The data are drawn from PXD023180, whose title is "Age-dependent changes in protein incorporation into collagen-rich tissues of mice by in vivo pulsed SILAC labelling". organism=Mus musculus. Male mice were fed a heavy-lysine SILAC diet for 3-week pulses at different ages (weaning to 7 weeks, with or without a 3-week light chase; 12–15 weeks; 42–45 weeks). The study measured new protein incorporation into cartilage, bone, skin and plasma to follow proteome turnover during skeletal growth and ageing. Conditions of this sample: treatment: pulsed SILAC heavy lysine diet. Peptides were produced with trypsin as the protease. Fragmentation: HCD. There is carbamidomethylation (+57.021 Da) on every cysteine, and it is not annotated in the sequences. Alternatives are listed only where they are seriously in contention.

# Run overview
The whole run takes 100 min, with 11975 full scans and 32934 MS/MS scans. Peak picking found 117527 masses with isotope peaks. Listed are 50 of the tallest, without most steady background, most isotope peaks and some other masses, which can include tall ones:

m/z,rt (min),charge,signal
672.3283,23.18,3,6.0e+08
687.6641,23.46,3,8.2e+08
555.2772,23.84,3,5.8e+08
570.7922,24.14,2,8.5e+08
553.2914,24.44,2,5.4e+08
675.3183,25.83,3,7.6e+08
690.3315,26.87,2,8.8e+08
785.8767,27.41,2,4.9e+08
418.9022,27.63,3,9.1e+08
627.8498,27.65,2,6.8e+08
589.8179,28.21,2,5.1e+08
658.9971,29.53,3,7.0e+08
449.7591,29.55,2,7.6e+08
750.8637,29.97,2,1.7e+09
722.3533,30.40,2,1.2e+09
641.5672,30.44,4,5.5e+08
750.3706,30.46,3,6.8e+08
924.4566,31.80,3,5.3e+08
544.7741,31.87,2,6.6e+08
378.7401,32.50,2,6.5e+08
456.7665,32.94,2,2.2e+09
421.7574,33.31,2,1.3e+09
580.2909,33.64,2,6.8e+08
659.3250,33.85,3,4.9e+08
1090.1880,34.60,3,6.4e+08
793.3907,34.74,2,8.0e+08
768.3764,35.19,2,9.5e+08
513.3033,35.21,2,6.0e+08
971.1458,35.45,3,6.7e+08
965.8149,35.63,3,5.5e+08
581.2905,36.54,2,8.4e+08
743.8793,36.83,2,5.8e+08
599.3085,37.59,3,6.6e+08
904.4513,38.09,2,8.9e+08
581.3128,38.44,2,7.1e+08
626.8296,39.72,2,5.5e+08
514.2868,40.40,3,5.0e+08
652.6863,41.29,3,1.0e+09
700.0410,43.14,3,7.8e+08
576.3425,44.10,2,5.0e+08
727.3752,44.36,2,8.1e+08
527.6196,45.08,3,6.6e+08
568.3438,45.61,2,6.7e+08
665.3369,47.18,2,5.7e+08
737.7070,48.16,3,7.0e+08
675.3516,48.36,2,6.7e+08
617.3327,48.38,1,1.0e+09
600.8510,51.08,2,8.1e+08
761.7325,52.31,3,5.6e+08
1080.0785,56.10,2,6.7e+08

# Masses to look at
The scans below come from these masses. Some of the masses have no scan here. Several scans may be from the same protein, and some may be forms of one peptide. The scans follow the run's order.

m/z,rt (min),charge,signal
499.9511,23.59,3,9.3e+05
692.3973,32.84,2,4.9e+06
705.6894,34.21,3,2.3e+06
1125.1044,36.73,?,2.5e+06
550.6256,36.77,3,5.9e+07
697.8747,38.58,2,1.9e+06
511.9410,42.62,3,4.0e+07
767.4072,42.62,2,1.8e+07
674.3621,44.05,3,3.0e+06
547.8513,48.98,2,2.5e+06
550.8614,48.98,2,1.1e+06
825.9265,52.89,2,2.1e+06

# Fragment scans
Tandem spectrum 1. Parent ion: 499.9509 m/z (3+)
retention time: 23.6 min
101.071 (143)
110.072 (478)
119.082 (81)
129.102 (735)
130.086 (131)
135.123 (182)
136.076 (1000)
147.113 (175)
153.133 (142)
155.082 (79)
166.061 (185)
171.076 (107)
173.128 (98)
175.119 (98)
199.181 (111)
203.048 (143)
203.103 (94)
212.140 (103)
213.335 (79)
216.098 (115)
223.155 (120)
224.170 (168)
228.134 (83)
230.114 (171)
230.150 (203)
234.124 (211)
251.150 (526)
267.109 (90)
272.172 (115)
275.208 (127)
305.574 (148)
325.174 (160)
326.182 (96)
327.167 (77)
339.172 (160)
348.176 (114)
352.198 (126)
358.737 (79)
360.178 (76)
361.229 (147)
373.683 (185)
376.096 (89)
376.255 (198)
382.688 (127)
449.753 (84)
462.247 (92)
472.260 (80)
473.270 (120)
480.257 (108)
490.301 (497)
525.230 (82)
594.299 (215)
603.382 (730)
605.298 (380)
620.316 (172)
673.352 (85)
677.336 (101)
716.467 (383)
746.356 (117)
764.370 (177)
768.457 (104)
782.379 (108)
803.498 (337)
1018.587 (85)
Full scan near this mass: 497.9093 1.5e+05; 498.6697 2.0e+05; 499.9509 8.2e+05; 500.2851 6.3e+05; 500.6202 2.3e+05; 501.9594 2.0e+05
Peaks accounted for:
147.113: y1
275.208: y2
376.255: y3
490.301: y4
603.382: y5
716.467: y6
358.737: y6++
803.498: y7
1018.587: y9
251.150: b2
352.198: b3
480.257: b4
594.299: b5
348.176: b6++
782.379: b7
129.102: y1-H2O
130.086: y1-NH3
473.270: y4-NH3
462.247: b4-H2O
677.336: b6-H2O
339.172: b6-H2O++
764.370: b7-H2O
382.688: b7-H2O++
223.155: a2
212.140: internal TK-H2O
216.098: internal NT
228.134: internal IN
230.114: internal TQ
230.150: internal TK
101.071: imm(Q)
110.072: imm(H)
Top candidate: LHTQNTSLINTKK
Est. probability: 0.99

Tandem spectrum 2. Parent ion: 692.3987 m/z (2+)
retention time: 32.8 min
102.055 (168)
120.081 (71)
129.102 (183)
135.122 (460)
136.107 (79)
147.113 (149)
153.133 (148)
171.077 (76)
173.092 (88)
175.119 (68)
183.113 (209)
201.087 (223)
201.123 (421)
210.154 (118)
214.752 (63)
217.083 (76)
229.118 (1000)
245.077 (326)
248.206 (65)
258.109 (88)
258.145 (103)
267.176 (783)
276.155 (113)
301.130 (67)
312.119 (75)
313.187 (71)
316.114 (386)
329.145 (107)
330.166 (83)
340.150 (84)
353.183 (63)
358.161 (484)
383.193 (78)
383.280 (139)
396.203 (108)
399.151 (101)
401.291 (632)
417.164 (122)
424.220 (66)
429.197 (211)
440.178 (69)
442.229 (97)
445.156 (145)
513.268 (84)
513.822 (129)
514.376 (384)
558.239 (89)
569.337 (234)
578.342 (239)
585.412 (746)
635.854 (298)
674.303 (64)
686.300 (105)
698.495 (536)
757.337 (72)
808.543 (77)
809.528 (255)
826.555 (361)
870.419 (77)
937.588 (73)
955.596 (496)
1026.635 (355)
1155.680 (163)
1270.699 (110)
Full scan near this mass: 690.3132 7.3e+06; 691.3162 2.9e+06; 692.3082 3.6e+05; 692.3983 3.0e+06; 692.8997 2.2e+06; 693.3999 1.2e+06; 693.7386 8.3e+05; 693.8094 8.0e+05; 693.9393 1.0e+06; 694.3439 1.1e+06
Peaks accounted for:
153.133: y1
210.154: y2
267.176: y3
401.291: y4
514.376: y5
585.412: y6
698.495: y7
826.555: y8
955.596: y9
1026.635: y10
513.822: y10++
1155.680: y11
578.342: y11++
1270.699: y12
635.854: y12++
229.118: b2
358.161: b3
429.197: b4
558.239: b5
686.300: b6
870.419: b8
135.122: y1-H2O
136.107: y1-NH3
383.280: y4-H2O
809.528: y8-NH3
937.588: y9-H2O
569.337: y11-H2O++
340.150: b3-H2O
201.123: a2
330.166: a3
173.092: internal EA-CO
201.087: internal EA
217.083: internal DE-CO
245.077: internal DE
248.206: internal LK(+6)
258.109: internal EQ
313.187: internal QLA
316.114: internal DEA
329.145: internal AEQ
442.229: internal AEQL
445.156: internal DEAE
102.055: imm(E)
Top candidate: LDEAEQLALK(+6)GGK(+6)
Est. probability: 0.50
Alternative assignments: LDEAEQIALK(+6)GGK(+6) (confidence 0.50)
Mass alone cannot separate the I and L versions.

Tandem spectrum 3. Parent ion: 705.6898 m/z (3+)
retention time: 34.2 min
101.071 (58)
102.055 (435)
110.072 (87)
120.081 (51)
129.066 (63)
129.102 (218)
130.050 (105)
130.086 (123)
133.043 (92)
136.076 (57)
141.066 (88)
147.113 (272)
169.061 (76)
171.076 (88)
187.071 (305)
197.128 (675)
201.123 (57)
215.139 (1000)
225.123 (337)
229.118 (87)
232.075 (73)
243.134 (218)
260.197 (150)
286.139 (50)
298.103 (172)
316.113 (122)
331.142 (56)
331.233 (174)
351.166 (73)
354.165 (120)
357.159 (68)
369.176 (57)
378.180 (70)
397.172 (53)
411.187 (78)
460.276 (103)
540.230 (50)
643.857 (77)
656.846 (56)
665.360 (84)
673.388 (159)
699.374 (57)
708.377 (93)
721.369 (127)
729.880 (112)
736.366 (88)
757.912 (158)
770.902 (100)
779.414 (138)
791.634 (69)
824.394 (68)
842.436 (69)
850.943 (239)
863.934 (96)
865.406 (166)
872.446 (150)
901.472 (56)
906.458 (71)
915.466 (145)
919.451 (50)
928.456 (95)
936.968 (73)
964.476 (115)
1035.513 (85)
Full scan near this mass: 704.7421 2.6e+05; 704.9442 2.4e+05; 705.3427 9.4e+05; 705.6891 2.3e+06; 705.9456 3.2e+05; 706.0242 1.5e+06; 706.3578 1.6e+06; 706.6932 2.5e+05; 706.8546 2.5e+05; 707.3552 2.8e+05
Peaks accounted for:
147.113: y1
260.197: y2
331.233: y3
460.276: y4
673.388: y6
665.360: y11++
729.880: y12++
779.414: y13++
872.446: y15++
936.968: y16++
243.134: b2
129.102: y1-H2O
130.086: y1-NH3
656.846: y11-NH3++
721.369: y12-NH3++
770.902: y13-NH3++
863.934: y15-NH3++
928.456: y16-NH3++
225.123: b2-H2O
354.165: b3-H2O
411.187: b4-H2O
540.230: b5-H2O
102.055: a1
215.139: a2
169.061: internal EG-H2O
187.071: internal EG
201.123: internal EV-CO
229.118: internal EV
286.139: internal GEV
298.103: internal EGE-H2O
316.113: internal EGE
101.071: imm(Q)
Top candidate: ELEGEVENEQKR(cit)NVEAIK
Est. probability: 0.50
Alternative assignments: ELEGEVEN(deam)EQKRNVEAIK (confidence 0.20); ELEGEVENEQKRN(deam)VEAIK (confidence 0.05); ELEGEVENEQ(deam)KRNVEAIK (confidence 0.05); another sequence or form (confidence 0.20)
The doubt is over which residue is modified.

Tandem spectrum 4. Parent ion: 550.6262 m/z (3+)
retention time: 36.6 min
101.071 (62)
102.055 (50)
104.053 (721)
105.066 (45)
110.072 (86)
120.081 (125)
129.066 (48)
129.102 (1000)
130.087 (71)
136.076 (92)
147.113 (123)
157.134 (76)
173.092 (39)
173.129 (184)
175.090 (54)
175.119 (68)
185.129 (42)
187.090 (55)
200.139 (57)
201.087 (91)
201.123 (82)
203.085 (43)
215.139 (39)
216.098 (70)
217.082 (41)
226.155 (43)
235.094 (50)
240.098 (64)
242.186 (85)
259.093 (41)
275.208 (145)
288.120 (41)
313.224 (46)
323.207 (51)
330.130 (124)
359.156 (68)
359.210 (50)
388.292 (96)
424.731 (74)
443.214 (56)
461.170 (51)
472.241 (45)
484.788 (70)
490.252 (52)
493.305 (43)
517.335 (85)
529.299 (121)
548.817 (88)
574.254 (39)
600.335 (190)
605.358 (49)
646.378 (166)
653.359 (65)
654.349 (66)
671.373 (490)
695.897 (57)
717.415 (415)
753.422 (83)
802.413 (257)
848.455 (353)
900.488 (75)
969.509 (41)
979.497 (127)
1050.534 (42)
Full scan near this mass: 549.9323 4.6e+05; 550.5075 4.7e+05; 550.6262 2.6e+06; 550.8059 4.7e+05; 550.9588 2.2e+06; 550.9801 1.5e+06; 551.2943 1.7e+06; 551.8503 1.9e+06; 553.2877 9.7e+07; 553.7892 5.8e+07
Peaks accounted for:
147.113: y1
275.208: y2
388.292: y3
517.335: y4
646.378: y5
717.415: y6
359.210: y6++
848.455: y7
424.731: y7++
979.497: y8
490.252: y8++
1050.534: y9
200.139: b2
313.224: b3
529.299: b5
600.335: b6
671.373: b7
802.413: b8
129.102: y1-H2O
130.087: y1-NH3
653.359: b7-H2O
654.349: b7-NH3
157.134: internal AI-CO
173.092: internal AE-CO
175.090: internal AM-CO
185.129: internal AI
201.087: internal AE
203.085: internal AM
215.139: internal IT
217.082: internal TD
242.186: internal LK
259.093: internal EE
288.120: internal TDA
330.130: internal AEE
359.156: internal TDAA
443.214: internal AEEL
461.170: internal MAEE
102.055: imm(E)
104.053: imm(M)
Top candidate: KAITDAAMMAEELKK
Est. probability: 0.99

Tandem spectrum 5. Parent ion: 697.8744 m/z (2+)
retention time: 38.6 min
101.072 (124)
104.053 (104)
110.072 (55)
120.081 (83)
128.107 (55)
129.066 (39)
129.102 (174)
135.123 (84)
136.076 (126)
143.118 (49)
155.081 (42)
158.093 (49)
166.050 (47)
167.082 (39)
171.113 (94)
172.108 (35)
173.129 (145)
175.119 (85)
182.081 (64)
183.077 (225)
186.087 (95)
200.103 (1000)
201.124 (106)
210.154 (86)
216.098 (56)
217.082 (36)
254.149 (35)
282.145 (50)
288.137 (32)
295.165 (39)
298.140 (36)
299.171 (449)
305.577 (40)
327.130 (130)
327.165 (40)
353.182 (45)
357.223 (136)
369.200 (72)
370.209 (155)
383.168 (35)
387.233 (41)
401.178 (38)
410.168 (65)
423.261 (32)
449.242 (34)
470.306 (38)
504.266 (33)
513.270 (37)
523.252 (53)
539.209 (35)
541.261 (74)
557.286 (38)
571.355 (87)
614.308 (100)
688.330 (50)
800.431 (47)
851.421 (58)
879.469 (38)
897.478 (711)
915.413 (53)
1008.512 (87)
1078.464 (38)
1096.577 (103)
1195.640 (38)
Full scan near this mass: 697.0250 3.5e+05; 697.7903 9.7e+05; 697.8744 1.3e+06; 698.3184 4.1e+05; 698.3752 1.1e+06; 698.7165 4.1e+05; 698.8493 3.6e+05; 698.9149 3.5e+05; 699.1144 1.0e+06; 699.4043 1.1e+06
Peaks accounted for:
210.154: y2
357.223: y3
470.306: y4
571.355: y5
800.431: y8
897.478: y9
449.242: y9++
513.270: y10++
1096.577: y11
1195.640: y12
200.103: b2
299.171: b3
370.209: b4
135.123: y1-H2O
879.469: y9-H2O
1008.512: y10-NH3
504.266: y10-H2O++
183.077: b2-NH3
282.145: b3-NH3
353.182: b4-NH3
172.108: a2
143.118: internal VA-CO
155.081: internal PG
171.113: internal VA
217.082: internal DT
327.130: internal PGGD
541.261: internal PGGDTI
101.072: imm(Q)
120.081: imm(F)
Top candidate: AQVAQPGGDTIFGK(+6)
Est. probability: 0.99

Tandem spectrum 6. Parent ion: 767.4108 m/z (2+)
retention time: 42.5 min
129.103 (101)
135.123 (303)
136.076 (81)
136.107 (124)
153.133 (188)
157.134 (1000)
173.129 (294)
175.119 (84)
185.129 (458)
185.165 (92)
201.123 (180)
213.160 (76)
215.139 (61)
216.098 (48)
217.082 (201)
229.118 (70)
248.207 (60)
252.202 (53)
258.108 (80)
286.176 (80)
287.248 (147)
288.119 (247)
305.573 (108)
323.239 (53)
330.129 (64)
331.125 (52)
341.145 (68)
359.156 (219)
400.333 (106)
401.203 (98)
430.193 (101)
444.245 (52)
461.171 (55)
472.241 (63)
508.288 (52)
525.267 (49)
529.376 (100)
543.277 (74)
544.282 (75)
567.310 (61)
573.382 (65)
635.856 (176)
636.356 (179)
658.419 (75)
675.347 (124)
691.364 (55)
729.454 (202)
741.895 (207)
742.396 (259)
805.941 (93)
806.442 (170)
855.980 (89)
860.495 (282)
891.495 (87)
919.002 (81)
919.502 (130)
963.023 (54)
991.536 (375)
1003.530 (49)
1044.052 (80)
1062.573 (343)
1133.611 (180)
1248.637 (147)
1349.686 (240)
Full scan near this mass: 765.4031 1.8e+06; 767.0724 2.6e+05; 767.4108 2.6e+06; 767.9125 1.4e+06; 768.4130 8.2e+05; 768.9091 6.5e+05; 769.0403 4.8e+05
Peaks accounted for:
153.133: y1
287.248: y2
400.333: y3
529.376: y4
658.419: y5
729.454: y6
860.495: y7
991.536: y8
1062.573: y9
1133.611: y10
567.310: y10++
1248.637: y11
1349.686: y12
675.347: y12++
185.129: b2
286.176: b3
401.203: b4
472.241: b5
543.277: b6
135.123: y1-H2O
136.107: y1-NH3
525.267: b6-H2O
157.134: a2
444.245: a5
215.139: internal IT
217.082: internal TD
248.207: internal LK(+6)
258.108: internal DAA
288.119: internal TDA
330.129: internal AEE
359.156: internal TDAA
461.171: internal MAEE
Top candidate: AITDAAMMAEELK(+6)K(+6)
Est. probability: 0.90

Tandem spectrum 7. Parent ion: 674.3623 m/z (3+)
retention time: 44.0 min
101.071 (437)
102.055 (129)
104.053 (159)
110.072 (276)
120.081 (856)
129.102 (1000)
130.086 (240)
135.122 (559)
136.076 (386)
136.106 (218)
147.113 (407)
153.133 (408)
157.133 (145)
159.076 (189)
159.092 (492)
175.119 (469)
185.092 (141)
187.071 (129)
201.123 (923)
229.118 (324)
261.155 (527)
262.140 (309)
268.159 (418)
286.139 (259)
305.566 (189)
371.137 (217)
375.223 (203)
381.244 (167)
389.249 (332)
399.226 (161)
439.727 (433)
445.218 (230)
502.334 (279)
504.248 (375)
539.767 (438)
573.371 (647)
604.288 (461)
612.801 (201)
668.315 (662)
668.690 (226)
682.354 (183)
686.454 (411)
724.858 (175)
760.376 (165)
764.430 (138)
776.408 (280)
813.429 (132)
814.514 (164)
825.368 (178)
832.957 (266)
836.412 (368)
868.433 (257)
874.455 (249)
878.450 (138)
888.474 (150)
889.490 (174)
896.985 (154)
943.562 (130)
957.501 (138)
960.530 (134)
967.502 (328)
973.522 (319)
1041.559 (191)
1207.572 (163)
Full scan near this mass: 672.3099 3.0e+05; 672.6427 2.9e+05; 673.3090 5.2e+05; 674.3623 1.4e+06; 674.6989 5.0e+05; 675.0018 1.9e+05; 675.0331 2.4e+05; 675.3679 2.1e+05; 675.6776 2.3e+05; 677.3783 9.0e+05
Peaks accounted for:
147.113: y1
261.155: y3
389.249: y4
502.334: y5
573.371: y6
686.454: y7
814.514: y8
943.562: y9
764.430: y14++
832.957: y15++
896.985: y16++
229.118: b2
878.450: b7
439.727: b7++
504.248: b8++
539.767: b9++
1207.572: b10
604.288: b10++
668.315: b11++
724.858: b12++
760.376: b13++
129.102: y1-H2O
130.086: y1-NH3
888.474: y16-NH3++
201.123: a2
668.690: p-NH3+++
101.071: imm(Q)
102.055: imm(E)
110.072: imm(H)
Top candidate: DLQHRLDEAEQLALKGGK
Est. probability: 0.50
Alternative assignments: DLQHRLDEAEQIALKGGK (confidence 0.50)
Mass alone cannot separate the I and L versions.

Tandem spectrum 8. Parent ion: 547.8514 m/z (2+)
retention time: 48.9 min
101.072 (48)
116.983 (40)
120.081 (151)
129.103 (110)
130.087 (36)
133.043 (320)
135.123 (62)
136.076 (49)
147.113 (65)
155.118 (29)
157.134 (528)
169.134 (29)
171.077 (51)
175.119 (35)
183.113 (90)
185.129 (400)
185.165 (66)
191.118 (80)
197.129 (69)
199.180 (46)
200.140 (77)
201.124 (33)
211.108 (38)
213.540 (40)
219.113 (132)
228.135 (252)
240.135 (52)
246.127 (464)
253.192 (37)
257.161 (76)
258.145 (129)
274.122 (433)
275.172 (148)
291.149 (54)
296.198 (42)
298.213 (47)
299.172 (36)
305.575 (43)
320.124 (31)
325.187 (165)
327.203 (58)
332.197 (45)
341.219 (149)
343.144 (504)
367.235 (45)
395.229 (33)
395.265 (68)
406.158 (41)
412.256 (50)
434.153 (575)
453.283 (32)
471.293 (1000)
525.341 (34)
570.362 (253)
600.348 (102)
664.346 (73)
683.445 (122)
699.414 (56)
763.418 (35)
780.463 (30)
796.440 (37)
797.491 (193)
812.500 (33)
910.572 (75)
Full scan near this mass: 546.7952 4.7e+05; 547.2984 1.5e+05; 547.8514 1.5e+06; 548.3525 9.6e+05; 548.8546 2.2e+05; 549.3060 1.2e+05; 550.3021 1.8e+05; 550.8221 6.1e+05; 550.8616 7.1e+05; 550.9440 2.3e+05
Peaks accounted for:
147.113: y1
275.172: y2
471.293: y4
570.362: y5
683.445: y6
797.491: y7
910.572: y8
185.129: b2
298.213: b3
412.256: b4
525.341: b5
129.103: y1-H2O
130.087: y1-NH3
257.161: y2-H2O
258.145: y2-NH3
453.283: y4-H2O
780.463: y7-NH3
395.229: b4-NH3
157.134: a2
296.198: internal VPV
325.187: internal PVQ
327.203: internal NLV
341.219: internal LLN
101.072: imm(Q)
Top candidate: ALLNLVPVQK
Est. probability: 0.99

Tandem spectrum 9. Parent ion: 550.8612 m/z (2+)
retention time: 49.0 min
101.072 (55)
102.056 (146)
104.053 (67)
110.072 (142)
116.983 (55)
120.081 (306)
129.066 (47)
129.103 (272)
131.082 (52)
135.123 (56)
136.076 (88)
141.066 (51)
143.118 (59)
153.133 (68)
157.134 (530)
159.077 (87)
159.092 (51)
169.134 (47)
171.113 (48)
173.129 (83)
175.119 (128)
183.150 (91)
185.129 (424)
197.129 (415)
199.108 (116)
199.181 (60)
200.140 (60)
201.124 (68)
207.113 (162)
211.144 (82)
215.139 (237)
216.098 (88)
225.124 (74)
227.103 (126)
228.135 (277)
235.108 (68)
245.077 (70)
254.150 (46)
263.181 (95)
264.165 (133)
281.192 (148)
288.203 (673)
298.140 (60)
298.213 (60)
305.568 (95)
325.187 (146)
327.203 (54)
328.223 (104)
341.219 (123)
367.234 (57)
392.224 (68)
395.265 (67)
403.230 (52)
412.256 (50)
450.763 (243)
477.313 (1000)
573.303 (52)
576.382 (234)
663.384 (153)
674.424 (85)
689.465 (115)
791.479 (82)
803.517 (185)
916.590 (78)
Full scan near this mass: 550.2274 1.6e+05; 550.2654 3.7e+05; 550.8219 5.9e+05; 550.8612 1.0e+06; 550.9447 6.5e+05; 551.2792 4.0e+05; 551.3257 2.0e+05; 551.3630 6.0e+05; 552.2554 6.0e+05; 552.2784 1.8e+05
Compared with scan 8, this peptide measures about 6.02 Da heavier. Shared peaks include scan 8's b2, b3 and b4. Moved by the same mass: scan 8's y1 to 153.133, y2 to 281.192, y4 to 477.313, y5 to 576.382, y6 to 689.465.
Peaks accounted for:
153.133: y1
281.192: y2
477.313: y4
576.382: y5
689.465: y6
803.517: y7
916.590: y8
185.129: b2
298.213: b3
412.256: b4
135.123: y1-H2O
263.181: y2-H2O
264.165: y2-NH3
157.134: a2
325.187: internal PVQ
327.203: internal NLV
341.219: internal LLN
101.072: imm(Q)
Top candidate: ALLNLVPVQK(+6)
Est. probability: 0.99

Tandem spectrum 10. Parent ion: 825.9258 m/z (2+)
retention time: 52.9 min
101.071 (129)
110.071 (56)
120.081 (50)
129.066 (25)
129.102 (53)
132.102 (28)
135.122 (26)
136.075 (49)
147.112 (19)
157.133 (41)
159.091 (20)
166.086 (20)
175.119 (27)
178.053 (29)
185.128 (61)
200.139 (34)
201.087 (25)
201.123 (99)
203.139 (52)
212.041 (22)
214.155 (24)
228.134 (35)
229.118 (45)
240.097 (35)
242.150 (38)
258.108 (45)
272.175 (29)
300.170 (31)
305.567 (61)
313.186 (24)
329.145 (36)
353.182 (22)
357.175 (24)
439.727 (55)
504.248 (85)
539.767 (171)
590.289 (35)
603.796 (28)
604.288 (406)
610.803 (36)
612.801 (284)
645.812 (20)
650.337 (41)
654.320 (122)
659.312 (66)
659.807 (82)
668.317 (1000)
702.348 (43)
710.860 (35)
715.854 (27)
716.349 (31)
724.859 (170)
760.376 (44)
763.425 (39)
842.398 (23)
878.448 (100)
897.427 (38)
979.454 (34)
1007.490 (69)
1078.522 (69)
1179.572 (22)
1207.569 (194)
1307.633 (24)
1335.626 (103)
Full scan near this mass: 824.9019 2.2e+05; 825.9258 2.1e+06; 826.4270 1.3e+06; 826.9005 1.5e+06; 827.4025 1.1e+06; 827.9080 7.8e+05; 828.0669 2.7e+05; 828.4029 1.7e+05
Peaks accounted for:
132.102: y1
203.139: y2
229.118: b2
357.175: b3
650.337: b5
763.425: b6
878.448: b7
439.727: b7++
1007.490: b8
504.248: b8++
1078.522: b9
539.767: b9++
1207.569: b10
604.288: b10++
1335.626: b11
668.317: b11++
724.859: b12++
760.376: b13++
185.128: y2-H2O
659.312: b11-H2O++
659.807: b11-NH3++
715.854: b12-H2O++
716.349: b12-NH3++
201.123: a2
1179.572: a10
1307.633: a11
201.087: internal EA
214.155: internal LQ-CO
240.097: internal EQ-H2O
242.150: internal LQ
258.108: internal EQ
313.186: internal QLA
329.145: internal AEQ
101.071: imm(Q)
110.071: imm(H)
Top candidate: DLQHRLDEAEQLAL
Est. probability: 0.50
Alternative assignments: DLQHRLDEAEQIAL (confidence 0.50)
Mass alone cannot separate the I and L versions.

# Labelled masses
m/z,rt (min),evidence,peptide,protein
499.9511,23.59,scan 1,LHTQNTSLINTKK,Myh1 (or a close relative)
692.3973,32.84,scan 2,LDEAEQLALK(+6)GGK(+6) (I or L uncertain),Myh1 (or a close relative)
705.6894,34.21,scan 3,ELEGEVENEQKR(cit)NVEAIK (site uncertain),Myh1
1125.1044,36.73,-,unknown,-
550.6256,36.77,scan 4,KAITDAAMMAEELKK,Myh1 (or a close relative)
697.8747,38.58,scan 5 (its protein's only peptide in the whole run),AQVAQPGGDTIFGK(+6),Hint1 (rests on one peptide)
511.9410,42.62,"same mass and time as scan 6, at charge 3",AITDAAMMAEELK(+6)K(+6),Myh1 (or a close relative)
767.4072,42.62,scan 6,AITDAAMMAEELK(+6)K(+6),Myh1 (or a close relative)
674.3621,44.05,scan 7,DLQHRLDEAEQLALKGGK (I or L uncertain),Myh1 (or a close relative)
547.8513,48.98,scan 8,ALLNLVPVQK,Slc4a1
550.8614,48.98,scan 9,ALLNLVPVQK(+6),Slc4a1
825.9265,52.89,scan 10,DLQHRLDEAEQLAL (I or L uncertain),Myh1 (or a close relative)

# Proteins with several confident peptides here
- Scans 1, 2, 3, 4, 6, 7 and 10: 7 peptides of Myosin-1 (Myh1, Q5SX40). These scans cover residues 1723-1735, 1764-1778, 1799-1816 and 1828-1845 of its 1942 residues. 6 of the peptides could also come from a close relative.